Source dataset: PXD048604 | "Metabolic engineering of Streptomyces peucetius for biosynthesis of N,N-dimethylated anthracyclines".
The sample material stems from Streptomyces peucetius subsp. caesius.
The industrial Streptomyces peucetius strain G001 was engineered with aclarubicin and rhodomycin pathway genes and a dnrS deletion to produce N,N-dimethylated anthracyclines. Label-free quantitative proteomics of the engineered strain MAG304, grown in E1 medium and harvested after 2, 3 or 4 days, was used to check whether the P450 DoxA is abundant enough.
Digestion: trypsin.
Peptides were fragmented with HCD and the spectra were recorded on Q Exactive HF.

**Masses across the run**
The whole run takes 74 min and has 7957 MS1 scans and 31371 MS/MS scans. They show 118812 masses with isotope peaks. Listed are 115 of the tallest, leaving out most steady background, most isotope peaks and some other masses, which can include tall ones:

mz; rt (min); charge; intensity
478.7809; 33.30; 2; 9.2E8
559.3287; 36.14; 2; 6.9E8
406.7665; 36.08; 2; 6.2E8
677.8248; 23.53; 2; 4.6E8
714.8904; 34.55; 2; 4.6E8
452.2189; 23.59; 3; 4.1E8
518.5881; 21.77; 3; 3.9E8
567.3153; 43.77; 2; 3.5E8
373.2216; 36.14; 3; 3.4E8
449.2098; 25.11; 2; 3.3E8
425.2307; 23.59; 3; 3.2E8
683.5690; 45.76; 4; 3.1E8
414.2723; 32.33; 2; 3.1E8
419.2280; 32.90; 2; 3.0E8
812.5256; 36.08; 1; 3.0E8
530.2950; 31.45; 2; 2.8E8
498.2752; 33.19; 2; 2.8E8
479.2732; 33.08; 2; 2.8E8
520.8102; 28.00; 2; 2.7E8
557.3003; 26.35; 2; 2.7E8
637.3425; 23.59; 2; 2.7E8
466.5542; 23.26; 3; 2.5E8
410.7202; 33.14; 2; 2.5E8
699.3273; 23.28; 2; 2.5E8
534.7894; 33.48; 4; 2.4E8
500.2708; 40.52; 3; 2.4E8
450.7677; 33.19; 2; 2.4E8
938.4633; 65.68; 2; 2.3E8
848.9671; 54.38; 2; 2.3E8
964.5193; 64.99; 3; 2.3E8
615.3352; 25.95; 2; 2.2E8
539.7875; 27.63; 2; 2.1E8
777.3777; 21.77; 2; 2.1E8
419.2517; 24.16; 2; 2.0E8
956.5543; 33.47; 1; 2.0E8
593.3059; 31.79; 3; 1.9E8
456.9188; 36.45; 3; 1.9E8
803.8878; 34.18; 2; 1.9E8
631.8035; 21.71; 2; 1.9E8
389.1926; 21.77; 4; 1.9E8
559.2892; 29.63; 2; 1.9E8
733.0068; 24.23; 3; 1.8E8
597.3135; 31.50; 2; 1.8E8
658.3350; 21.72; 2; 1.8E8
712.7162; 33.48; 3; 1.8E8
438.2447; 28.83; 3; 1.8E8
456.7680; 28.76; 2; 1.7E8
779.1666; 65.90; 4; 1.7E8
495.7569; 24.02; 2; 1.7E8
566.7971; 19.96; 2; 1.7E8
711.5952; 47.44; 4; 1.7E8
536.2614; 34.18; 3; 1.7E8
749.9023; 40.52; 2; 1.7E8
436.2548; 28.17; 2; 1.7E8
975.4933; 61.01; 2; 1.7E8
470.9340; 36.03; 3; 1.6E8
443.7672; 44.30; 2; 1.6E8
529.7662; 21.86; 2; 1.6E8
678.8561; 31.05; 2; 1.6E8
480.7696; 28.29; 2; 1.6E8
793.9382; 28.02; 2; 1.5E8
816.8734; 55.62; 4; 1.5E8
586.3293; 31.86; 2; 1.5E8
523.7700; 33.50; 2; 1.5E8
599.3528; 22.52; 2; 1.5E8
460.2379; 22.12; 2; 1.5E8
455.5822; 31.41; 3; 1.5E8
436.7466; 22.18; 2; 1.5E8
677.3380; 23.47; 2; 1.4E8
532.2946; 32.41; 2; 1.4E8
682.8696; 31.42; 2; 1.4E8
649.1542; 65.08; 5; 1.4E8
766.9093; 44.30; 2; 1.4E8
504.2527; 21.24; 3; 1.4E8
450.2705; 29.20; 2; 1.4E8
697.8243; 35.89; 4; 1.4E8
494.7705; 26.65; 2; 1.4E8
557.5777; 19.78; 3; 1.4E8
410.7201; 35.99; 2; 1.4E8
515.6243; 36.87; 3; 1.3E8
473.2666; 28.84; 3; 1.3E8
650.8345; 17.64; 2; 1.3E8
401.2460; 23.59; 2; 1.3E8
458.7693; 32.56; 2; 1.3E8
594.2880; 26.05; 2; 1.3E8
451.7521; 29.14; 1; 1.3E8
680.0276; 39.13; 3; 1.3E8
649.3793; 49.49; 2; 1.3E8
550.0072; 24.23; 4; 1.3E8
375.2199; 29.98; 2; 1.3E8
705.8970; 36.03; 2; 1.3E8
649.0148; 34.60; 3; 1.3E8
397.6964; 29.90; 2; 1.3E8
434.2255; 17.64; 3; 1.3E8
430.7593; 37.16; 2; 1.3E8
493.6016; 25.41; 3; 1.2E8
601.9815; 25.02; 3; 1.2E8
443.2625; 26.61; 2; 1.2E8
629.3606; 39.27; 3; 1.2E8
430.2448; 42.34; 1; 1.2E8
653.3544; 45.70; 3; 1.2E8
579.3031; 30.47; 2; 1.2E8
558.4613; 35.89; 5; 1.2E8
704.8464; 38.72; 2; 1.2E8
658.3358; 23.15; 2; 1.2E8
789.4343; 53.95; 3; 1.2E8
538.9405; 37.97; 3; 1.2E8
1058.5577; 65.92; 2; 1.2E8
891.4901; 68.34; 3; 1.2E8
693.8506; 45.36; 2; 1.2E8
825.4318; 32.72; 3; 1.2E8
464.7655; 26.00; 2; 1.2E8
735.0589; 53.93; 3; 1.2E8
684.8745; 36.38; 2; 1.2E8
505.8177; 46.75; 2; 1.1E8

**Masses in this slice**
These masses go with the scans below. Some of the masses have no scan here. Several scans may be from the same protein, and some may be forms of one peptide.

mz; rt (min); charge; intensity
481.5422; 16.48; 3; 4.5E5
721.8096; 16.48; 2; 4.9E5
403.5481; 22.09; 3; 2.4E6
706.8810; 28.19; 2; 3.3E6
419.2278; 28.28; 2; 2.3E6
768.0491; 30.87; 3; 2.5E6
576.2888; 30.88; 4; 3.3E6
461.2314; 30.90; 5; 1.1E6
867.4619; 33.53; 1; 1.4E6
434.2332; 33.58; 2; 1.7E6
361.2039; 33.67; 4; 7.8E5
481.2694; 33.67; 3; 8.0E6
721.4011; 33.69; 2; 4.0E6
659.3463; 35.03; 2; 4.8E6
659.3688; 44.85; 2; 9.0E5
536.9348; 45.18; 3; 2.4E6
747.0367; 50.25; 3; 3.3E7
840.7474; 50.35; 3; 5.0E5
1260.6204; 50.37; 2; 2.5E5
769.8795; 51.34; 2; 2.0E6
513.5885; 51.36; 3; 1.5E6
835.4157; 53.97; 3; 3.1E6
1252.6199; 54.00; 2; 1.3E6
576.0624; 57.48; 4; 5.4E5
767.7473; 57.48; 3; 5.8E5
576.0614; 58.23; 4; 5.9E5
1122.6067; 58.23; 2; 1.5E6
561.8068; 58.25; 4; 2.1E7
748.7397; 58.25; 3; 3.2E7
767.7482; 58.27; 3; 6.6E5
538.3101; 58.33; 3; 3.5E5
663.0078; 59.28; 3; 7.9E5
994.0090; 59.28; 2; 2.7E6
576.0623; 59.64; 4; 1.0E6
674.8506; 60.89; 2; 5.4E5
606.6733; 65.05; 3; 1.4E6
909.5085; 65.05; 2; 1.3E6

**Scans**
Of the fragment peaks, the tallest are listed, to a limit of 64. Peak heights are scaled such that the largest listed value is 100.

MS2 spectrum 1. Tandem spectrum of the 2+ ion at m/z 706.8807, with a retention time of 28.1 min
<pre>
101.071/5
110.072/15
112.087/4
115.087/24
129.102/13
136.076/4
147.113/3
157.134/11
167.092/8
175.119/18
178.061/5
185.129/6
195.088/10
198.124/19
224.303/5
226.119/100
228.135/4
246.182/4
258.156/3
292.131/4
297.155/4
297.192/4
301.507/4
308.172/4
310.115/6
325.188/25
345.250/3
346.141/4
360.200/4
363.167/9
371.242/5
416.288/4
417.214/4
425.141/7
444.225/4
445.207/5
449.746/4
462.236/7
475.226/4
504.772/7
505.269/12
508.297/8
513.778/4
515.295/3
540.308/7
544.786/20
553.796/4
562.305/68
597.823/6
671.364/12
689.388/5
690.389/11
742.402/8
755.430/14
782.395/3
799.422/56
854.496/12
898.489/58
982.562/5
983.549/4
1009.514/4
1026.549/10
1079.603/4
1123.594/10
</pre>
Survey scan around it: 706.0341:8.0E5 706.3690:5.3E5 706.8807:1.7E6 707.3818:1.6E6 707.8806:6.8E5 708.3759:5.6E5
Possible peptides: unknown

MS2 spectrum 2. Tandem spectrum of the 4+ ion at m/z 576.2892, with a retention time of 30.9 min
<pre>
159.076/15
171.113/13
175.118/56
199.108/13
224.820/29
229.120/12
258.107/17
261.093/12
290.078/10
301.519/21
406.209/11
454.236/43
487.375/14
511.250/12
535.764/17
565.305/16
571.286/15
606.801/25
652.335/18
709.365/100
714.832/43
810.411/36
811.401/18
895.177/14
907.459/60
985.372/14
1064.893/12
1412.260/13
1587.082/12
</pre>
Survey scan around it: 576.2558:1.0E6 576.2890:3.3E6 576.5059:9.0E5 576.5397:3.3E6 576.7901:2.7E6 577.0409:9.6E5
Possible peptides:
1. TGC(cam)EVHLKVEGANPTGSFKDR (confidence 90%)
Assignments:
- 159.08: b(2)
- 171.11: int. PT-CO
- 175.12: y(1)
- 199.11: int. PT
- 229.12: int. EV
- 258.11: int. EGA
- 290.08: int. C(cam)E
- 454.24: y(8)(2+)
- 511.25: y(9)(2+)
- 565.31: y(4)
- 652.34: y(5)
- 709.37: y(6)
- 810.41: y(7)
- 907.46: y(8)

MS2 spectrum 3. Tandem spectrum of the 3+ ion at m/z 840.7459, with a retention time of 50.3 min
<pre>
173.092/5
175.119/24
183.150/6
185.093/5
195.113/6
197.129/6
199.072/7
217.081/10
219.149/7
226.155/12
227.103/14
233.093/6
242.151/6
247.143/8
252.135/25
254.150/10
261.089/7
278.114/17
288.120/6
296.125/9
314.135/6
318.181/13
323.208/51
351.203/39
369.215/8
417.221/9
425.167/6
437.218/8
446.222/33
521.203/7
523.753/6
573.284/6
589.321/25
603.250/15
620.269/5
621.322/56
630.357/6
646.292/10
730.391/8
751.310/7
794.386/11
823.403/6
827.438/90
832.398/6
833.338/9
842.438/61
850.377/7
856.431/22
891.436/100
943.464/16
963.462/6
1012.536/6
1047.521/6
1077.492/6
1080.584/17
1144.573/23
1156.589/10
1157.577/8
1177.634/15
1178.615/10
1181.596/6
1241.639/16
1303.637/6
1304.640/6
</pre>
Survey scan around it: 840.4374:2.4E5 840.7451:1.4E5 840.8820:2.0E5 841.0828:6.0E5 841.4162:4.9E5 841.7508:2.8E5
Possible peptides:
1. YNAGDVMVITAGSPPGVPGTTNM(ox)VR (confidence 99%)
Assignments:
- 175.12: y(1)
- 252.14: int. PPG
- 254.15: int. PGV
- 261.09: b(2)-NH3
- 278.11: b(2)
- 351.20: int. PPGV
- 437.22: y(8)-H2O(2+)
- 446.22: y(8)(2+)
- 521.20: b(5)
- 589.32: y(12)-CH4SO(2+)
- 603.25: b(6)-NH3
- 620.27: b(6)
- 621.32: y(12)(2+)
- 730.39: y(7)-CH4SO
- 751.31: b(7)
- 794.39: y(7)
- 827.44: y(8)-CH4SO
- 850.38: b(8)
- 891.44: y(8)
- 963.46: b(9)
- 1047.52: y(10)
- 1080.58: y(11)-CH4SO
- 1144.57: y(11)
- 1177.63: y(12)-CH4SO
- 1241.64: y(12)

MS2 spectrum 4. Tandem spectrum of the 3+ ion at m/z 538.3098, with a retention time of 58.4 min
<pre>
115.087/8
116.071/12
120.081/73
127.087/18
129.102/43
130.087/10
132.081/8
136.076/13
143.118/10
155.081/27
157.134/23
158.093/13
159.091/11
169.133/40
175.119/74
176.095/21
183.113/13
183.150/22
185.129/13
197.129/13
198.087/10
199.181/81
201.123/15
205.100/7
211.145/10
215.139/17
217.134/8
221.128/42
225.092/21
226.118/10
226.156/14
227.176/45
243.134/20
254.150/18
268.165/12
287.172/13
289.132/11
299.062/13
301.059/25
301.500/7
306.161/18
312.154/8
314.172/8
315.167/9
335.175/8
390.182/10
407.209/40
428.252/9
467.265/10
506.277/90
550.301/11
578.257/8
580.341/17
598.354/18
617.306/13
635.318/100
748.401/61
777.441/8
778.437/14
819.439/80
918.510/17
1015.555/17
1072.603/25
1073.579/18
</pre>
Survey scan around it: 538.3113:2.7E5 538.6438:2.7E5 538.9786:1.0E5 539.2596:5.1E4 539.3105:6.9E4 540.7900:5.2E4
Possible peptides:
1. LLASGVGPVALEVTMR (confidence 99%)
Assignments:
- 127.09: int. GP-CO
- 155.08: int. GP
- 157.13: int. LA-CO
- 158.09: y(1)-NH3
- 169.13: int. PV-CO
- 175.12: y(1)
- 183.11: int. VT-H2O
- 185.13: int. LA
- 197.13: int. PV
- 199.18: a(2)
- 201.12: int. VT
- 215.14: int. LE-CO
- 227.18: b(2)
- 243.13: int. LE
- 254.15: int. VGP
- 268.17: int. PVA
- 289.13: y(2)-NH3
- 306.16: y(2)
- 314.17: int. ALE
- 315.17: int. ASGV
- 390.18: y(3)-NH3
- 407.21: y(3)
- 506.28: y(4)
- 580.34: b(7)-H2O
- 598.35: b(7)
- 617.31: y(5)-H2O
- 635.32: y(5)
- 748.40: y(6)
- 819.44: y(7)
- 918.51: y(8)
- 1015.56: y(9)

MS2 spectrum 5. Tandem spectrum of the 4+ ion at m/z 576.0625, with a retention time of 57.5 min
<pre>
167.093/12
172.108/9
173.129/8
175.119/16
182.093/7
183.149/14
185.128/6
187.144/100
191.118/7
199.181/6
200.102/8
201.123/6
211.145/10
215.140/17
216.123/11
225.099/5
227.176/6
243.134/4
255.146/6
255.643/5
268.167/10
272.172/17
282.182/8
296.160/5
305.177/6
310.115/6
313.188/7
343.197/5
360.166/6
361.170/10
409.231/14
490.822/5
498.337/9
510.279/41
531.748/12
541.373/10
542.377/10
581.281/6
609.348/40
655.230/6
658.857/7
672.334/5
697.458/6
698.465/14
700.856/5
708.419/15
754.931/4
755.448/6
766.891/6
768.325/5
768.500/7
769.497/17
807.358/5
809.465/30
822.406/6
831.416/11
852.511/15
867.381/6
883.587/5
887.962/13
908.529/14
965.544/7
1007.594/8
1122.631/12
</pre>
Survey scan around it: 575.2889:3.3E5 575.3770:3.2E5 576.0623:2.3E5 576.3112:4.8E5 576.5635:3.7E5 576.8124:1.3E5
Possible peptides:
1. TLQALLESEH(cam)DVVTVVTHPR (confidence 85%)
Assignments:
- 172.11: int. QA-CO
- 173.13: int. VT-CO
- 175.12: y(1)
- 185.13: int. AL
- 187.14: a(2)
- 199.18: int. LL-CO
- 200.10: int. QA
- 201.12: int. VT
- 215.14: b(2)
- 227.18: int. LL
- 243.13: int. LE
- 255.15: y(2)-NH3
- 255.64: y(4)(2+)
- 272.17: y(2)
- 305.18: y(5)(2+)
- 310.12: int. H(cam)D
- 313.19: int. LQA
- 343.20: b(3)
- 409.23: y(3)
- 510.28: y(4)
- 609.35: y(5)
- 658.86: y(11)(2+)
- 708.42: y(6)
- 766.89: y(13)(2+)
- 809.47: y(7)
- 822.41: y(14)-H2O(2+)
- 831.42: y(14)(2+)
- 887.96: y(15)(2+)
- 908.53: y(8)
- 1007.59: y(9)
- 1122.63: y(10)

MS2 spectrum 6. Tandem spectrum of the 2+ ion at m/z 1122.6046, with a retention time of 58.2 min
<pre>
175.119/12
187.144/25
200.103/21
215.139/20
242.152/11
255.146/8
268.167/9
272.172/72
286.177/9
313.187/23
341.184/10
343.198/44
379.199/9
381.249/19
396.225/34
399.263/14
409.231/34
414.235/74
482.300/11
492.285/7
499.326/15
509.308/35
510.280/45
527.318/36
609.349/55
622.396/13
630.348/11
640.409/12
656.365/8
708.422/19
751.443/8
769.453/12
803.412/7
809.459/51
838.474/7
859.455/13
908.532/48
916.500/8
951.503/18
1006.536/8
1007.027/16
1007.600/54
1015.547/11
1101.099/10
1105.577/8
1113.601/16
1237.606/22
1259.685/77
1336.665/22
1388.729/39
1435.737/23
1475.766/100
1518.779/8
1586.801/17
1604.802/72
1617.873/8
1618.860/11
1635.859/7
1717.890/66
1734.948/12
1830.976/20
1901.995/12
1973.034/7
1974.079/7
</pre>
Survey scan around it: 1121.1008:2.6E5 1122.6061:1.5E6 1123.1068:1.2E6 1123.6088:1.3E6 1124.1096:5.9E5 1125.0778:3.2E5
Relative to scan 5, the neutral mass is about 57.03 Da lighter. Recurring here: scan 5's y(2), y(3), y(4), y(5), y(6), y(7), y(8) and y(9). Moved by the same mass, divided by the ion's charge: that scan's y(11)(2+) to 630.35, y(15)(2+) to 859.46.
Possible peptides:
1. TLQALLESEHDVVTVVTHPR (confidence 99%)
Assignments:
- 175.12: y(1)
- 187.14: a(2)
- 200.10: int. QA
- 215.14: b(2)
- 242.15: int. LQ
- 255.15: y(2)-NH3
- 272.17: y(2)
- 313.19: int. LQA
- 343.20: b(3)
- 396.23: b(4)-H2O
- 399.26: int. VVTV
- 409.23: y(3)
- 414.24: b(4)
- 499.33: a(5)
- 509.31: b(5)-H2O
- 510.28: y(4)
- 527.32: b(5)
- 609.35: y(5)
- 622.40: b(6)-H2O
- 630.35: y(11)(2+)
- 640.41: b(6)
- 708.42: y(6)
- 751.44: b(7)-H2O
- 769.45: b(7)
- 809.46: y(7)
- 838.47: b(8)-H2O
- 859.46: y(15)(2+)
- 908.53: y(8)
- 951.50: y(17)(2+)
- 1006.54: y(18)-H2O(2+)
- 1007.03: y(18)-NH3(2+)
- 1007.60: y(9)
- 1015.55: y(18)(2+)
- 1113.60: p-H2O(2+)
- 1237.61: b(11)
- 1259.69: y(11)
- 1336.67: b(12)
- 1388.73: y(12)
- 1435.74: b(13)
- 1475.77: y(13)
- 1518.78: b(14)-H2O
- 1586.80: y(14)-H2O
- 1604.80: y(14)
- 1635.86: b(15)
- 1717.89: y(15)
- 1830.98: y(16)
- 1902.00: y(17)
- 1973.03: b(18)

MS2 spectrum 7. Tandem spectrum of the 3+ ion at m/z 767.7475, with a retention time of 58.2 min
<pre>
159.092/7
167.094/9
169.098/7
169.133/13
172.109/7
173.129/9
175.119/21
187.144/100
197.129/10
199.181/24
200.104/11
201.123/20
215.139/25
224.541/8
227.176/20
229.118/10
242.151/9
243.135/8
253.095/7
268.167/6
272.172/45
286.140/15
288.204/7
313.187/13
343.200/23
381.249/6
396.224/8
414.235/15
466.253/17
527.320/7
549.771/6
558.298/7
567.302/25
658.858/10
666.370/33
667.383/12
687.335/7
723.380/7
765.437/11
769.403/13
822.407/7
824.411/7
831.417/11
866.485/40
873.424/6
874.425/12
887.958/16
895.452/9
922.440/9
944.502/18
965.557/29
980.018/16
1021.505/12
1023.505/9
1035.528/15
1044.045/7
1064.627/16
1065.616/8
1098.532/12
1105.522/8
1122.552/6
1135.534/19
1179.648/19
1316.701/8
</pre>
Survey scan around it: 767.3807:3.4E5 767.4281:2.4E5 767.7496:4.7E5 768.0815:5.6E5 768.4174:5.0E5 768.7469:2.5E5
The same neutral mass as scan 5, in a different charge state. A modification may sit on another residue here, which would move the fragments between the two sites. The peaks in common include that scan's b(2), b(3), y(1), y(2), y(11)(2+), y(14)(2+) and y(15)(2+).
Possible peptides:
1. TLQALLESEHDVVTVVTH(cam)PR (confidence 90%)
Assignments:
- 172.11: int. QA-CO
- 173.13: int. VT-CO
- 175.12: y(1)
- 187.14: a(2)
- 197.13: b(2)-H2O
- 199.18: int. LL-CO
- 200.10: int. QA
- 201.12: int. VT
- 215.14: b(2)
- 227.18: int. LL
- 242.15: int. LQ
- 243.14: int. LE
- 253.10: int. HD
- 272.17: y(2)
- 313.19: int. LQA
- 343.20: b(3)
- 396.22: b(4)-H2O
- 414.24: b(4)
- 466.25: y(3)
- 527.32: b(5)
- 567.30: y(4)
- 658.86: y(11)(2+)
- 666.37: y(5)
- 723.38: y(12)(2+)
- 765.44: y(6)
- 822.41: y(14)-H2O(2+)
- 831.42: y(14)(2+)
- 866.49: y(7)
- 887.96: y(15)(2+)
- 944.50: y(16)(2+)
- 965.56: y(8)
- 980.02: y(17)(2+)
- 1035.53: y(18)-NH3(2+)
- 1044.05: y(18)(2+)
- 1064.63: y(9)
- 1179.65: y(10)
- 1316.70: y(11)

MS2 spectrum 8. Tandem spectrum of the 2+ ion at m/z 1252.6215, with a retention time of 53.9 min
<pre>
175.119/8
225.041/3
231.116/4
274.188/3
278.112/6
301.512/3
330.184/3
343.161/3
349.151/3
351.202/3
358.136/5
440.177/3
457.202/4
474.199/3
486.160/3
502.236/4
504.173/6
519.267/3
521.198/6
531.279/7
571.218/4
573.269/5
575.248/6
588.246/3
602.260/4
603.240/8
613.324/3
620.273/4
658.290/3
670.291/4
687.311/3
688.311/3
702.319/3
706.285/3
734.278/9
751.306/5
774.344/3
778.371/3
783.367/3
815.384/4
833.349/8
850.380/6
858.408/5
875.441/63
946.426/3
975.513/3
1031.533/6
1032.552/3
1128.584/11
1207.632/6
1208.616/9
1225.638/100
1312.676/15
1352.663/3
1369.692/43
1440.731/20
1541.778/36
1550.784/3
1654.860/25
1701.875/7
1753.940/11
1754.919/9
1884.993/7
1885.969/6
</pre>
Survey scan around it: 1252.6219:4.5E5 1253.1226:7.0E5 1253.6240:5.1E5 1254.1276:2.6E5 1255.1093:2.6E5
Compared with scan 3, this peptide measures about 15.99 Da lighter. The peaks in common include that scan's b(2), b(5), b(6), b(7), b(8) and y(1). Shifted by that mass, divided by the ion's charge: scan 3's y(8) to 875.44, y(10) to 1031.53, y(11) to 1128.58, y(12) to 1225.64, y(12)(2+) to 613.32.
Possible peptides:
1. YNAGDVMVITAGSPPGVPGTTNMVR (confidence 99%)
Assignments:
- 175.12: y(1)
- 231.12: int. VM
- 274.19: y(2)
- 278.11: b(2)
- 330.18: int. VMV
- 343.16: int. AGDV
- 349.15: b(3)
- 351.20: int. PPGV
- 358.14: int. NAGD
- 504.17: b(5)-NH3
- 519.27: y(4)
- 521.20: b(5)
- 602.26: b(6)-H2O
- 603.24: b(6)-NH3
- 613.32: y(12)(2+)
- 620.27: b(6)
- 734.28: b(7)-NH3
- 751.31: b(7)
- 833.35: b(8)-NH3
- 850.38: b(8)
- 858.41: y(8)-NH3
- 875.44: y(8)
- 946.43: b(9)-NH3
- 1031.53: y(10)
- 1128.58: y(11)
- 1207.63: y(12)-H2O
- 1208.62: y(12)-NH3
- 1225.64: y(12)
- 1312.68: y(13)
- 1352.66: y(14)-NH3
- 1369.69: y(14)
- 1440.73: y(15)
- 1541.78: y(16)
- 1654.86: y(17)
- 1753.94: y(18)

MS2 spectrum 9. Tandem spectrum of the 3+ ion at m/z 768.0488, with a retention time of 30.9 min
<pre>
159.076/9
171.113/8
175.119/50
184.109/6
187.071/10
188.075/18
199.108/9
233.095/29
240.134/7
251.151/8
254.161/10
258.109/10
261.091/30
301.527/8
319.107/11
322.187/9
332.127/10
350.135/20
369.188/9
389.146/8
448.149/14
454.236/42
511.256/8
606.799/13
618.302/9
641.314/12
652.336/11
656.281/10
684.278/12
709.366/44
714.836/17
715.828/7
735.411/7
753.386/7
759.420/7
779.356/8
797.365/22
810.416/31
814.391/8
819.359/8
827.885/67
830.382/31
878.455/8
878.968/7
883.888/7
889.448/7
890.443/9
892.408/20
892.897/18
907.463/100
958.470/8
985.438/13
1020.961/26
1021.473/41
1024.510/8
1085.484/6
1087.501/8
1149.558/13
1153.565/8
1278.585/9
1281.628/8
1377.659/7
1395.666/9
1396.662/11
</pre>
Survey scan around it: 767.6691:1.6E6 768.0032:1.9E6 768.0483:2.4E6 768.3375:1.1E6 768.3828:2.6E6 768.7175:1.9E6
Same neutral mass as scan 2, at another charge and at about the same time. Recurring here: that scan's b(2), y(1), y(5), y(6), y(7), y(8), y(8)(2+) and y(9)(2+).
Possible peptides:
1. TGC(cam)EVHLKVEGANPTGSFKDR (confidence 99%)
Assignments:
- 159.08: b(2)
- 171.11: int. PT-CO
- 175.12: y(1)
- 187.07: int. EG
- 199.11: int. PT
- 251.15: int. HL
- 258.11: int. EGA
- 319.11: b(3)
- 389.15: int. C(cam)EV
- 448.15: b(4)
- 454.24: y(8)(2+)
- 511.26: y(9)(2+)
- 641.31: b(12)(2+)
- 652.34: y(5)
- 656.28: a(6)
- 684.28: b(6)
- 709.37: y(6)
- 753.39: y(14)(2+)
- 779.36: b(7)-H2O
- 797.37: b(7)
- 810.42: y(7)
- 878.46: y(16)(2+)
- 889.45: y(8)-H2O
- 890.44: y(8)-NH3
- 907.46: y(8)
- 1024.51: b(9)
- 1149.56: y(11)
- 1153.57: b(10)
- 1278.59: y(12)
- 1281.63: b(12)
- 1377.66: y(13)
- 1395.67: b(13)
- 1396.66: b(13) M+1
Probable second peptide in the scan: AYDVEKPDEQWR/2 at m/z 768.36, with b(3) 350.14, y(4) 618.30, y(6) 830.38, y(7) 958.47

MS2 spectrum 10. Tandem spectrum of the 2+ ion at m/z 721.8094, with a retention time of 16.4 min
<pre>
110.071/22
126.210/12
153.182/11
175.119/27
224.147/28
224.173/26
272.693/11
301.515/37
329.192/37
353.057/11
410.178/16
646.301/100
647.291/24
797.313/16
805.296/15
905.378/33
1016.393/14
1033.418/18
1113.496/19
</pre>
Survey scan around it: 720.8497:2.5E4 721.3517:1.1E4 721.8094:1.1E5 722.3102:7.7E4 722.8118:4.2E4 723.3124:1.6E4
Possible peptides:
1. NTGHQSGDPVC(cam)DR (confidence 90%)
Protein: Acyl-ACP desaturase (OGH68_32470, A0ABY6III7)
Assignments:
- 110.07: H immonium
- 175.12: y(1)
- 410.18: b(4)
- 646.30: y(5)
- 797.31: b(8)
- 905.38: y(8)
- 1016.39: y(9)-NH3
- 1033.42: y(9)

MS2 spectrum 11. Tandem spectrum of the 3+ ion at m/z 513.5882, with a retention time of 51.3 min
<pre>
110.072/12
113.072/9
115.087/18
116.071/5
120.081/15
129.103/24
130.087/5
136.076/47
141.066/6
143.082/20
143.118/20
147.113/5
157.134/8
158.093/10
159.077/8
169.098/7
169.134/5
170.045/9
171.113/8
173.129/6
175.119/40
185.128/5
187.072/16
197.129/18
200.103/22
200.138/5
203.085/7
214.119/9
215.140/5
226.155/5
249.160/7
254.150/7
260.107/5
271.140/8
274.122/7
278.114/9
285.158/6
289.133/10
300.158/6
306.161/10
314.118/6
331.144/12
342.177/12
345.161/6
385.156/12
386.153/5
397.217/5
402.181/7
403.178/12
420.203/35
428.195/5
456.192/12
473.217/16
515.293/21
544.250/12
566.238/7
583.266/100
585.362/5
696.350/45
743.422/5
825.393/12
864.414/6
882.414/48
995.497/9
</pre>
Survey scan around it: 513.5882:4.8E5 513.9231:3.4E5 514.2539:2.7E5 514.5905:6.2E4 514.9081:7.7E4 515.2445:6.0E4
Possible peptides:
1. AAAQMAIGEIYNMR (confidence 99%)
Protein: Acyl-ACP desaturase (OGH68_32470, A0ABY6III7)
Assignments:
- 115.09: a(2)
- 136.08: Y immonium
- 143.08: b(2)
- 143.12: int. IG-CO
- 157.13: int. AI-CO
- 158.09: y(1)-NH3
- 159.08: int. GE-CO
- 171.11: int. IG
- 175.12: y(1)
- 185.13: int. AI
- 187.07: int. GE
- 200.10: int. AQ
- 203.09: int. MA
- 214.12: b(3)
- 260.11: int. QM
- 271.14: int. AAQ
- 278.11: int. YN
- 289.13: y(2)-NH3
- 300.16: int. IGE
- 306.16: y(2)
- 331.14: int. AQM
- 342.18: b(4)
- 402.18: int. AAQM
- 403.18: y(3)-NH3
- 420.20: y(3)
- 456.19: b(5)-NH3
- 473.22: b(5)
- 544.25: b(6)
- 566.24: y(4)-NH3
- 583.27: y(4)
- 696.35: y(5)
- 825.39: y(6)
- 882.41: y(7)
- 995.50: y(8)

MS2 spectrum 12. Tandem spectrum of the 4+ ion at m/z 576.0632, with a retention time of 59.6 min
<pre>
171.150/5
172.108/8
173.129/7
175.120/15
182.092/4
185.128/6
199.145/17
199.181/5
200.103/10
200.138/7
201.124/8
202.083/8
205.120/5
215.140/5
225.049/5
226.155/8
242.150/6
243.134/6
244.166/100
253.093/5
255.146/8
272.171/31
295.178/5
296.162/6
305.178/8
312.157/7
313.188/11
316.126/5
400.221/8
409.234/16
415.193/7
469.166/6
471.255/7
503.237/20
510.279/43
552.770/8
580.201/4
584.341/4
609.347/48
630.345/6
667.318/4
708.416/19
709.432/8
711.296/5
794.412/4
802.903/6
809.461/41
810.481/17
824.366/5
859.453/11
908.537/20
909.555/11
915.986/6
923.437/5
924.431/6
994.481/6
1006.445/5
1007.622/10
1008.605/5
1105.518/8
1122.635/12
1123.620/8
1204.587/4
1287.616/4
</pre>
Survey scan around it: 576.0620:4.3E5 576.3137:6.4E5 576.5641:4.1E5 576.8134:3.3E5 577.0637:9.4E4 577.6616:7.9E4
The same precursor as scan 5, but 2 min later. A modification may sit on another residue here, which would move the fragments between the two sites. Recurring here: that scan's y(3), y(4), y(5), y(5)(2+), y(6), y(7), y(8) and y(10).
Possible peptides:
1. (cam)-TLQALLESEHDVVTVVTHPR (confidence 55%)
Assignments:
- 171.15: int. VV-CO
- 172.11: int. QA-CO
- 173.13: int. VT-CO
- 175.12: y(1)
- 185.13: int. AL
- 199.15: int. VV
- 200.10: int. QA
- 201.12: int. VT
- 205.12: y(3)(2+)
- 215.14: int. LE-CO
- 242.15: int. LQ
- 243.13: int. LE
- 244.17: a(2)
- 253.09: int. HD
- 255.15: y(2)-NH3
- 272.17: y(2)
- 305.18: y(5)(2+)
- 313.19: int. LQA
- 400.22: b(3)
- 409.23: y(3)
- 469.17: int. SEHD
- 471.26: b(4)
- 510.28: y(4)
- 584.34: b(5)
- 609.35: y(5)
- 630.35: y(11)(2+)
- 708.42: y(6)
- 802.90: y(14)(2+)
- 809.46: y(7)
- 859.45: y(15)(2+)
- 908.54: y(8)
- 915.99: y(16)(2+)
- 1122.64: y(10)

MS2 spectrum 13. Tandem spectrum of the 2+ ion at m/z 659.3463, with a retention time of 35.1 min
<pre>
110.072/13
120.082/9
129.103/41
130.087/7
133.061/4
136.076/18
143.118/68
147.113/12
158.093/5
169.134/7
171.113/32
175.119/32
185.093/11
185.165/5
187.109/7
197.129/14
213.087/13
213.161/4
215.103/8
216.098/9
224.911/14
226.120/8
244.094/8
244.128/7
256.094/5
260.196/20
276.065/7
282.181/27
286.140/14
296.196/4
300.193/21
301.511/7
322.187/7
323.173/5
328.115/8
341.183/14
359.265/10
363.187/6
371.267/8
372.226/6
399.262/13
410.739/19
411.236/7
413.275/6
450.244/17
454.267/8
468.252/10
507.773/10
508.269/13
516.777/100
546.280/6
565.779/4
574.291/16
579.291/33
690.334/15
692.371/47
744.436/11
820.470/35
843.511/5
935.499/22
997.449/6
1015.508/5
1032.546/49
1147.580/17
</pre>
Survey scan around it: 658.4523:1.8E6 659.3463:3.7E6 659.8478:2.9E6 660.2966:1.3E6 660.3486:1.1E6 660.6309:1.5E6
Possible peptides:
1. AVDPDKLEQFR (confidence 99%)
Protein: Acyl-ACP desaturase (OGH68_32470, A0ABY6III7)
Assignments:
- 120.08: F immonium
- 143.12: a(2)
- 158.09: y(1)-NH3
- 171.11: b(2)
- 175.12: y(1)
- 185.09: int. DP-CO
- 187.11: int. VD-CO
- 213.09: int. DP
- 215.10: int. VD
- 244.13: int. DK
- 286.14: b(3)
- 322.19: y(2)
- 328.12: int. DPD
- 341.18: int. PDK
- 410.74: y(6)(2+)
- 450.24: y(3)
- 454.27: int. PDKL
- 468.25: y(7)(2+)
- 507.77: y(8)-H2O(2+)
- 508.27: y(8)-NH3(2+)
- 516.78: y(8)(2+)
- 565.78: y(9)-NH3(2+)
- 574.29: y(9)(2+)
- 579.29: y(4)
- 692.37: y(5)
- 820.47: y(6)
- 935.50: y(7)
- 1015.51: y(8)-NH3
- 1032.55: y(8)
- 1147.58: y(9)

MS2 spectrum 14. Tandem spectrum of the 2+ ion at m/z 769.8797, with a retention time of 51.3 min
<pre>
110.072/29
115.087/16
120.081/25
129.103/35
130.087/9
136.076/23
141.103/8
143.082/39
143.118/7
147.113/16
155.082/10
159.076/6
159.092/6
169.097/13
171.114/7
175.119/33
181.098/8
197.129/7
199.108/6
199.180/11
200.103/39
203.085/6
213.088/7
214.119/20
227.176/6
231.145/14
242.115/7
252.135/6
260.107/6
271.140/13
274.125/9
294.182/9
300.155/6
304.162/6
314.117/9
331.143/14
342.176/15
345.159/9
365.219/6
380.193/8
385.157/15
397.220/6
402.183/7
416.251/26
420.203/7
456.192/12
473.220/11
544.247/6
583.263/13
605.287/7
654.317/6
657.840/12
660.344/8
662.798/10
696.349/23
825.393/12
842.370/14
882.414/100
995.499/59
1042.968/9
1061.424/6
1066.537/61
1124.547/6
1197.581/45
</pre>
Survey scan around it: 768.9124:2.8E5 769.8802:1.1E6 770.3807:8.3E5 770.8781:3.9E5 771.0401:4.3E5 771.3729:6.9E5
Same neutral mass as scan 11, at another charge and at about the same time. The peaks in common include scan 11's b(5), y(1), y(3), y(4), y(5), y(6), y(7) and y(8).
Possible peptides:
1. AAAQMAIGEIYNMR (confidence 99%)
Protein: Acyl-ACP desaturase (OGH68_32470, A0ABY6III7)
Assignments:
- 115.09: a(2)
- 136.08: Y immonium
- 143.08: b(2)
- 143.12: int. IG-CO
- 171.11: int. IG
- 175.12: y(1)
- 200.10: int. AQ
- 203.09: int. MA
- 214.12: b(3)
- 260.11: int. QM
- 271.14: int. AAQ
- 300.16: int. IGE
- 331.14: int. AQM
- 342.18: b(4)
- 402.18: int. AAQM
- 420.20: y(3)
- 456.19: b(5)-NH3
- 473.22: b(5)
- 583.26: y(4)
- 654.32: y(11)-H2O(2+)
- 696.35: y(5)
- 825.39: y(6)
- 882.41: y(7)
- 995.50: y(8)
- 1066.54: y(9)
- 1197.58: y(10)

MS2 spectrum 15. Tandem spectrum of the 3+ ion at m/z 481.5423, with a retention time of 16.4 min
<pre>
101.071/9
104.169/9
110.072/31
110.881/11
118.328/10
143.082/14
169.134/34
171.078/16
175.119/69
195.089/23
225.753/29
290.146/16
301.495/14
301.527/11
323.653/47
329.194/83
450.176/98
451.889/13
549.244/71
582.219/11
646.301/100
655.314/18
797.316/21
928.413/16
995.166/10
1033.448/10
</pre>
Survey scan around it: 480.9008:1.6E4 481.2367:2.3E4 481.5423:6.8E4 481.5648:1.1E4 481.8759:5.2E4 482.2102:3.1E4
The same neutral mass as scan 10, in a different charge state and at about the same time. The peaks in common include scan 10's b(8), y(1) and y(5).
Possible peptides:
1. NTGHQSGDPVC(cam)DR (confidence 99%)
Protein: Acyl-ACP desaturase (OGH68_32470, A0ABY6III7)
Assignments:
- 101.07: Q immonium
- 110.07: H immonium
- 175.12: y(1)
- 195.09: int. GH
- 290.15: y(2)
- 323.65: y(5)(2+)
- 450.18: y(3)
- 549.24: y(4)
- 646.30: y(5)
- 797.32: b(8)
- 1033.45: y(9)

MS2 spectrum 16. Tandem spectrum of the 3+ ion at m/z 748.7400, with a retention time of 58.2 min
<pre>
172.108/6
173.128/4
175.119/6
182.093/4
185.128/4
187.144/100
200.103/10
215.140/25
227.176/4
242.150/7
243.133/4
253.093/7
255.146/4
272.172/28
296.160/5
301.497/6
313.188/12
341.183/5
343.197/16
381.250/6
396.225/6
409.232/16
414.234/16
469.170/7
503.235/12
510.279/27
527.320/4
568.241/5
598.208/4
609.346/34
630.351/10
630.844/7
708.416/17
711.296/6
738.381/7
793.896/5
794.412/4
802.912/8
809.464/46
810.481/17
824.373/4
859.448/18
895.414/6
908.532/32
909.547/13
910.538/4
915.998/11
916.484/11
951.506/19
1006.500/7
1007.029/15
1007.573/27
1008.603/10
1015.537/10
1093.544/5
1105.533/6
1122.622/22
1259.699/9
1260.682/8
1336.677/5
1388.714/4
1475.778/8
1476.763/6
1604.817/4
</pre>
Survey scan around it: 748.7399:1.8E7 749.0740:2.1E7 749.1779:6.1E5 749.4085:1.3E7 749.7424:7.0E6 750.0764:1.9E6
Same neutral mass as scan 6, in a different charge state and at about the same time. The peaks in common include that scan's y(11), y(11)(2+), y(12), y(13), y(14), y(15)(2+), y(17)(2+) and y(18)(2+).
Possible peptides:
1. TLQALLESEHDVVTVVTHPR (confidence 99%)
Assignments:
- 172.11: int. QA-CO
- 175.12: y(1)
- 185.13: int. AL
- 187.14: a(2)
- 200.10: int. QA
- 215.14: b(2)
- 227.18: int. LL
- 242.15: int. LQ
- 243.13: int. LE
- 253.09: int. HD
- 255.15: y(2)-NH3
- 272.17: y(2)
- 313.19: int. LQA
- 343.20: b(3)
- 396.23: b(4)-H2O
- 409.23: y(3)
- 414.23: b(4)
- 469.17: int. SEHD
- 510.28: y(4)
- 527.32: b(5)
- 609.35: y(5)
- 630.35: y(11)(2+)
- 708.42: y(6)
- 738.38: y(13)(2+)
- 793.90: y(14)-H2O(2+)
- 802.91: y(14)(2+)
- 809.46: y(7)
- 859.45: y(15)(2+)
- 908.53: y(8)
- 916.00: y(16)(2+)
- 951.51: y(17)(2+)
- 1007.03: y(18)-NH3(2+)
- 1015.54: y(18)(2+)
- 1122.62: y(10)
- 1259.70: y(11)
- 1336.68: b(12)
- 1388.71: y(12)
- 1475.78: y(13)
- 1604.82: y(14)

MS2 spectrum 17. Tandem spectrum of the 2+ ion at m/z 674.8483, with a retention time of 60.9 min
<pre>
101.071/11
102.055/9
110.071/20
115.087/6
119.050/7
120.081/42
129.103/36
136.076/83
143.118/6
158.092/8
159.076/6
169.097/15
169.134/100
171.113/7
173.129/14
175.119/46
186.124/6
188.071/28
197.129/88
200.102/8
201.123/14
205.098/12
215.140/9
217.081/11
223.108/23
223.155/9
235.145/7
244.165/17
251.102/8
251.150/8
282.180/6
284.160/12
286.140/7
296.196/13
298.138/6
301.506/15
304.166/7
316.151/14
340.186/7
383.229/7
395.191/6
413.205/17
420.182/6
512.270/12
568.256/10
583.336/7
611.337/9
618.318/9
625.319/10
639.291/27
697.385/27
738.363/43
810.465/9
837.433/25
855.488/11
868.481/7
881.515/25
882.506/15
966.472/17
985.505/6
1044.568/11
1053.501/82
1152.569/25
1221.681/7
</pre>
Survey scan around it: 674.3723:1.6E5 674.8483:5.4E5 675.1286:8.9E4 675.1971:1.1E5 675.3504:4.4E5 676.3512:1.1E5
Possible peptides:
1. VPVSEVVAMFDR (confidence 90%)
Assignments:
- 102.06: E immonium
- 120.08: F immonium
- 143.12: int. VA-CO
- 158.09: y(1)-NH3
- 169.13: a(2)
- 171.11: int. VA
- 175.12: y(1)
- 197.13: b(2)
- 217.08: int. SE
- 284.16: int. PVS
- 296.20: b(3)
- 298.14: int. VSE-H2O
- 316.15: int. VSE
- 383.23: b(4)
- 413.21: int. PVSE
- 420.18: y(3)-NH3
- 512.27: b(5)
- 568.26: y(4)
- 611.34: b(6)
- 625.32: y(11)(2+)
- 639.29: y(5)
- 738.36: y(6)
- 837.43: y(7)
- 966.47: y(8)
- 1053.50: y(9)
- 1152.57: y(10)

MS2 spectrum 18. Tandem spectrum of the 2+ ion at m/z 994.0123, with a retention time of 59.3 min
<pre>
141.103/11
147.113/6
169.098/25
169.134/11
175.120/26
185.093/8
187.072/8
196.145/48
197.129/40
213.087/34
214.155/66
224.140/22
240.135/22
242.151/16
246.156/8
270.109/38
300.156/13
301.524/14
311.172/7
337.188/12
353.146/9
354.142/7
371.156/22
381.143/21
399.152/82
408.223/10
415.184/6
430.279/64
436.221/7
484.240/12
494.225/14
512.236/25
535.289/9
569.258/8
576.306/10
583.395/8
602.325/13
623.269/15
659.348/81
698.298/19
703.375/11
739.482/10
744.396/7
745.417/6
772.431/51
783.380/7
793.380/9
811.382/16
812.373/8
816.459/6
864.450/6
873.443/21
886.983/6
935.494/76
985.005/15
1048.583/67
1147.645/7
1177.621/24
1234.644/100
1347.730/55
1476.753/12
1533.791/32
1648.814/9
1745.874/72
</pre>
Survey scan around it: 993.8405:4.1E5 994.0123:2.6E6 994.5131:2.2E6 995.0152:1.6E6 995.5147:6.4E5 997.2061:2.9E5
Possible peptides:
1. QLPDGELGELYIGGDALAR (confidence 99%)
Assignments:
- 175.12: y(1)
- 185.09: int. PD-CO
- 187.07: int. GE
- 213.09: int. PD
- 214.16: a(2)
- 224.14: b(2)-H2O
- 242.15: b(2)
- 246.16: y(2)
- 270.11: int. PDG
- 300.16: int. GEL
- 399.15: int. PDGE
- 415.18: int. DGEL
- 430.28: y(4)
- 436.22: b(4)-H2O
- 494.23: b(5)-NH3
- 512.24: int. PDGEL
- 569.26: int. PDGELG
- 602.33: y(6)
- 623.27: b(6)-NH3
- 659.35: y(7)
- 772.43: y(8)
- 793.38: b(8)-NH3
- 873.44: y(17)(2+)
- 935.49: y(9)
- 985.01: p-H2O(2+)
- 1048.58: y(10)
- 1177.62: y(11)
- 1234.64: y(12)
- 1347.73: y(13)
- 1533.79: y(15)
- 1648.81: y(16)
- 1745.87: y(17)

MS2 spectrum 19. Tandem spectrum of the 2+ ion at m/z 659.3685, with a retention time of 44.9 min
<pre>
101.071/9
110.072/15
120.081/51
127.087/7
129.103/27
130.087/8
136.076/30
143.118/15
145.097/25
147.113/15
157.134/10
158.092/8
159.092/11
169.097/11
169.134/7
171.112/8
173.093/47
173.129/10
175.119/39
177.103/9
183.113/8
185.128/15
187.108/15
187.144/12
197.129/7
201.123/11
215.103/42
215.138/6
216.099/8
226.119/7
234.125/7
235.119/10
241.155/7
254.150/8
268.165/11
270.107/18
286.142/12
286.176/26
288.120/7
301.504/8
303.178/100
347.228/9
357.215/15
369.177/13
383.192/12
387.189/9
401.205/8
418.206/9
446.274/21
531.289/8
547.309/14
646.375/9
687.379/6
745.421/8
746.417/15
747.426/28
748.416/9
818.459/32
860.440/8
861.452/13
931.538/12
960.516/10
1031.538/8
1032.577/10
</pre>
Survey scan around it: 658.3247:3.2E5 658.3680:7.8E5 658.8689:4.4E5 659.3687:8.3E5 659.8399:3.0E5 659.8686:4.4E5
Possible peptides:
1. VDATLATVAETVK (confidence 99%)
Assignments:
- 129.10: y(1)-H2O
- 130.09: y(1)-NH3
- 147.11: y(1)
- 187.11: a(2)
- 215.10: b(2)
- 268.17: int. ATL-H2O
- 270.11: int. DAT-H2O
- 286.14: b(3)
- 286.18: int. ATL
- 288.12: int. DAT
- 347.23: y(3)
- 357.22: int. ATLA
- 369.18: b(4)-H2O
- 387.19: b(4)
- 401.21: int. DATL
- 547.31: y(5)
- 646.38: y(6)
- 747.43: y(7)
- 818.46: y(8)
- 931.54: y(9)
- 1032.58: y(10)

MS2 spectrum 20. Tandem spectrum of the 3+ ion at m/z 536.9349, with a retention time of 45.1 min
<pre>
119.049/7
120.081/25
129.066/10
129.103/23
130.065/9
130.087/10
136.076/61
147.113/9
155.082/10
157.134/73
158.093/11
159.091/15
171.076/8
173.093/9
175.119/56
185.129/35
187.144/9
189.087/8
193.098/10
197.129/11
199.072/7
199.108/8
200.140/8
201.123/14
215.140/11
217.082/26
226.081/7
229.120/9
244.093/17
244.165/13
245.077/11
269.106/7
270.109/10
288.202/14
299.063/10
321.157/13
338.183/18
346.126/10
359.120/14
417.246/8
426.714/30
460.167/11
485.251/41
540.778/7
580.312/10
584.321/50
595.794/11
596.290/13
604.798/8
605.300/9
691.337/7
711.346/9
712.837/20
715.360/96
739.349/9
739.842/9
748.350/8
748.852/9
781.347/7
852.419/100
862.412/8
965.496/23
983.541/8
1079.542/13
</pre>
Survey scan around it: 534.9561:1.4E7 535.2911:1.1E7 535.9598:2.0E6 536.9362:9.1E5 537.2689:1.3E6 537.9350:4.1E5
Possible peptides:
1. IATDENLHMVFYR (confidence 99%)
Protein: Acyl-ACP desaturase (OGH68_32470, A0ABY6III7)
Assignments:
- 120.08: F immonium
- 136.08: Y immonium
- 155.08: int. AT-H2O
- 157.13: a(2)
- 158.09: y(1)-NH3
- 173.09: int. AT
- 175.12: y(1)
- 185.13: b(2)
- 189.09: int. TD-CO
- 199.07: int. TD-H2O
- 217.08: int. TD
- 226.08: int. EN-H2O
- 244.09: int. EN
- 245.08: int. DE
- 269.11: int. HM
- 321.16: y(2)-NH3
- 338.18: y(2)
- 346.13: int. TDE
- 359.12: int. DEN
- 426.71: y(6)(2+)
- 460.17: int. TDEN
- 485.25: y(3)
- 584.32: y(4)
- 595.79: y(9)-H2O(2+)
- 596.29: y(9)-NH3(2+)
- 604.80: y(9)(2+)
- 605.30: y(9)(2+) M+1
- 712.84: y(11)(2+)
- 715.36: y(5)
- 739.84: y(12)-NH3(2+)
- 748.35: y(12)(2+)
- 748.85: y(12)(2+) M+1
- 852.42: y(6)
- 965.50: y(7)
- 1079.54: y(8)

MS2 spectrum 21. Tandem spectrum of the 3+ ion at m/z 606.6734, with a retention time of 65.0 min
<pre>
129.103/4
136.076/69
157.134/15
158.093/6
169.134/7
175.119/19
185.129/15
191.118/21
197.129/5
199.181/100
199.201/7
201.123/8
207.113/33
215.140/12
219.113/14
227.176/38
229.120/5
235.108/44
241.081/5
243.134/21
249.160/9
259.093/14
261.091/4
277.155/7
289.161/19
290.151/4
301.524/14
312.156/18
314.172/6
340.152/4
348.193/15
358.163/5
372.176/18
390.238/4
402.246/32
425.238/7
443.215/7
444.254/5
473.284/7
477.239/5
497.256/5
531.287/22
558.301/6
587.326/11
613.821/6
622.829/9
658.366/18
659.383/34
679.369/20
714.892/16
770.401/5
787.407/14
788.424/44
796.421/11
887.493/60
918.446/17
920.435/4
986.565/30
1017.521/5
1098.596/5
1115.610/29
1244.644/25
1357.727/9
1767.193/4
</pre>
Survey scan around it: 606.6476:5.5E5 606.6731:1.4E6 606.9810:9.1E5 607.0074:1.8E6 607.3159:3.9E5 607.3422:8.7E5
Possible peptides:
1. LLYALEEVVEKELNR (confidence 99%)
Protein: Acyl-ACP desaturase (OGH68_32470, A0ABY6III7)
Assignments:
- 136.08: Y immonium
- 157.13: int. AL-CO
- 158.09: y(1)-NH3
- 175.12: y(1)
- 185.13: int. AL
- 199.18: a(2)
- 201.12: int. EV-CO
- 207.11: int. YA-CO
- 215.14: int. LE-CO
- 227.18: b(2)
- 229.12: int. EV
- 235.11: int. YA
- 241.08: int. EE-H2O
- 243.13: int. LE
- 249.16: int. LY-CO
- 259.09: int. EE
- 277.16: int. LY
- 289.16: y(2)
- 314.17: int. ALE
- 340.15: int. EEV-H2O
- 348.19: int. LYA
- 358.16: int. EEV
- 372.18: int. LEE
- 390.24: b(3)
- 402.25: y(3)
- 443.22: int. ALEE
- 444.25: y(7)(2+)
- 531.29: y(4)
- 558.30: y(9)(2+)
- 613.82: y(10)-H2O(2+)
- 622.83: y(10)(2+)
- 659.38: y(5)
- 679.37: y(11)(2+)
- 714.89: y(12)(2+)
- 787.41: y(13)-H2O(2+)
- 788.42: y(6)
- 796.42: y(13)(2+)
- 887.49: y(7)
- 986.57: y(8)
- 1115.61: y(9)
- 1244.64: y(10)
- 1357.73: y(11)

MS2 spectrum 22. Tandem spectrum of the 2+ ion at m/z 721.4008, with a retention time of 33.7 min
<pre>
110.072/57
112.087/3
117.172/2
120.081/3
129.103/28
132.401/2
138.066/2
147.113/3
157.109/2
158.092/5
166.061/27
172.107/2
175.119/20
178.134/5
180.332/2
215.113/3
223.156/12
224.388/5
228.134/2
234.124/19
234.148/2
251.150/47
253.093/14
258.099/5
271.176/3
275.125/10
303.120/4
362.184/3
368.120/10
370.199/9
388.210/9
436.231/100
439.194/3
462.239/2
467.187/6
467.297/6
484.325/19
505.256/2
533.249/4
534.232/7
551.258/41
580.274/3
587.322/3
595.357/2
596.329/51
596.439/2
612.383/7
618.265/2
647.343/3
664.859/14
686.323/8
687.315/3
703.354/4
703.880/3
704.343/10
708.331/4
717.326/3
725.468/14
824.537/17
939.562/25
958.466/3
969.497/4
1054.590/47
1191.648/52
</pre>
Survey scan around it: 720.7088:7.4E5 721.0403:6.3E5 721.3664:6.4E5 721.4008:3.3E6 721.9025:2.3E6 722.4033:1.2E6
Possible peptides:
1. IHHDDVLQPVLR (confidence 99%)
Protein: Acyl-ACP desaturase (OGH68_32470, A0ABY6III7)
Assignments:
- 110.07: H immonium
- 112.09: R-NH3 immonium
- 157.11: y(1)-H2O
- 158.09: y(1)-NH3
- 175.12: y(1)
- 223.16: a(2)
- 251.15: b(2)
- 253.09: int. HD
- 271.18: y(2)-NH3
- 275.13: int. HH
- 368.12: int. HDD
- 370.20: b(3)-H2O
- 388.21: b(3)
- 467.19: int. HDDV
- 467.30: y(4)-NH3
- 484.33: y(4)
- 587.32: y(10)-H2O(2+)
- 595.36: y(5)-NH3
- 596.33: y(10)(2+)
- 612.38: y(5)
- 618.27: b(5)
- 664.86: y(11)(2+)
- 717.33: b(6)
- 725.47: y(6)
- 824.54: y(7)
- 939.56: y(8)
- 958.47: b(8)
- 1054.59: y(9)
- 1191.65: y(10)

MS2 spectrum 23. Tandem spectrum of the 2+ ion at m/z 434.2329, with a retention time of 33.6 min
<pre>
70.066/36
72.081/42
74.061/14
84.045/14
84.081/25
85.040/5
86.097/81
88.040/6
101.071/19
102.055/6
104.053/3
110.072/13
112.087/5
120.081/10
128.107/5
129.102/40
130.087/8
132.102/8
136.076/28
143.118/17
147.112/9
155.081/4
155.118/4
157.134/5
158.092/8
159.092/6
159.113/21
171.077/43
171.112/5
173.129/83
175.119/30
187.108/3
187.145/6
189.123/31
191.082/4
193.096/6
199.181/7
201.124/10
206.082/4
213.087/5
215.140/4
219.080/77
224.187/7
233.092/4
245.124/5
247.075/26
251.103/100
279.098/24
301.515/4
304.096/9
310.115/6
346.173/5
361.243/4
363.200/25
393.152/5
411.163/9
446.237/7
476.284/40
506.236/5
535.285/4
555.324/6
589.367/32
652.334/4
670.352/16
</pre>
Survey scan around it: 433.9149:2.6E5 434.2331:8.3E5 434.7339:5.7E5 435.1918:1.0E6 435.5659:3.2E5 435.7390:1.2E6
Possible peptides:
1. DYLLTSR (confidence 99%)
Protein: Acyl-ACP desaturase (OGH68_32470, A0ABY6III7)
Assignments:
- 74.06: T immonium
- 86.10: L/I immonium
- 88.04: a(1)
- 112.09: R-NH3 immonium
- 136.08: Y immonium
- 158.09: y(1)-NH3
- 175.12: y(1)
- 245.12: y(2)-NH3
- 251.10: a(2)
- 279.10: b(2)
- 346.17: y(3)-NH3
- 363.20: y(3)
- 476.28: y(4)
- 589.37: y(5)

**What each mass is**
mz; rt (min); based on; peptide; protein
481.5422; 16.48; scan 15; NTGHQSGDPVC(cam)DR; Acyl-ACP desaturase (A0ABY6III7)
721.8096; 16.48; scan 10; NTGHQSGDPVC(cam)DR; Acyl-ACP desaturase (A0ABY6III7)
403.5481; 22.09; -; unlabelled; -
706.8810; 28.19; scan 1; unlabelled; -
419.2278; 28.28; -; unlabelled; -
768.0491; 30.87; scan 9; TGC(cam)EVHLKVEGANPTGSFKDR; -
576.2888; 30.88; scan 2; TGC(cam)EVHLKVEGANPTGSFKDR; -
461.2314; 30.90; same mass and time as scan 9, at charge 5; TGC(cam)EVHLKVEGANPTGSFKDR; -
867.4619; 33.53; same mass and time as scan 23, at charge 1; DYLLTSR; Acyl-ACP desaturase (A0ABY6III7)
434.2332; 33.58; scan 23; DYLLTSR; Acyl-ACP desaturase (A0ABY6III7)
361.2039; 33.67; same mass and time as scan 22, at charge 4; IHHDDVLQPVLR; Acyl-ACP desaturase (A0ABY6III7)
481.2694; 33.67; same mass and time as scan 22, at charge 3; IHHDDVLQPVLR; Acyl-ACP desaturase (A0ABY6III7)
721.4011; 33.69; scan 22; IHHDDVLQPVLR; Acyl-ACP desaturase (A0ABY6III7)
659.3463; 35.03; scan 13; AVDPDKLEQFR; Acyl-ACP desaturase (A0ABY6III7)
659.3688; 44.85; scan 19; VDATLATVAETVK; -
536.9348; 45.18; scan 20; IATDENLHMVFYR; Acyl-ACP desaturase (A0ABY6III7)
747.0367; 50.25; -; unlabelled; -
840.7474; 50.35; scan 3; YNAGDVMVITAGSPPGVPGTTNM(ox)VR; -
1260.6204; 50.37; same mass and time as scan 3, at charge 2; YNAGDVMVITAGSPPGVPGTTNM(ox)VR; -
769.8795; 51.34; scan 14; AAAQMAIGEIYNMR; Acyl-ACP desaturase (A0ABY6III7)
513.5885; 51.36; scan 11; AAAQMAIGEIYNMR; Acyl-ACP desaturase (A0ABY6III7)
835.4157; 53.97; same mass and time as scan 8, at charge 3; YNAGDVMVITAGSPPGVPGTTNMVR; -
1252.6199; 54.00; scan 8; YNAGDVMVITAGSPPGVPGTTNMVR; -
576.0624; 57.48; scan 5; TLQALLESEH(cam)DVVTVVTHPR; -
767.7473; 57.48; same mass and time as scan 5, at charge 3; TLQALLESEH(cam)DVVTVVTHPR; -
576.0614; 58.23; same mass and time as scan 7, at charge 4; TLQALLESEHDVVTVVTH(cam)PR; -
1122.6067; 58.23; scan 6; TLQALLESEHDVVTVVTHPR; -
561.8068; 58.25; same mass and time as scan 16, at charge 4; TLQALLESEHDVVTVVTHPR; -
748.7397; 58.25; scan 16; TLQALLESEHDVVTVVTHPR; -
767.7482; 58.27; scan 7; TLQALLESEHDVVTVVTH(cam)PR; -
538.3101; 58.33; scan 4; LLASGVGPVALEVTMR; -
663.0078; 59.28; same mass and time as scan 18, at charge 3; QLPDGELGELYIGGDALAR; -
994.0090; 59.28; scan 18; QLPDGELGELYIGGDALAR; -
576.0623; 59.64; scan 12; (cam)-TLQALLESEHDVVTVVTHPR (uncertain); -
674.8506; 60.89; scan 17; VPVSEVVAMFDR; -
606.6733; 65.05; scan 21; LLYALEEVVEKELNR; Acyl-ACP desaturase (A0ABY6III7)
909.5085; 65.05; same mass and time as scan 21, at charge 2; LLYALEEVVEKELNR; Acyl-ACP desaturase (A0ABY6III7)

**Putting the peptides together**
- Scans 10, 11, 13, 14, 15, 20, 21, 22 and 23: 7 peptides of Acyl-ACP desaturase (OGH68_32470, A0ABY6III7). These scans cover residues 19-33, 127-144, 180-192, 197-209 and 247-272 of its 325 residues.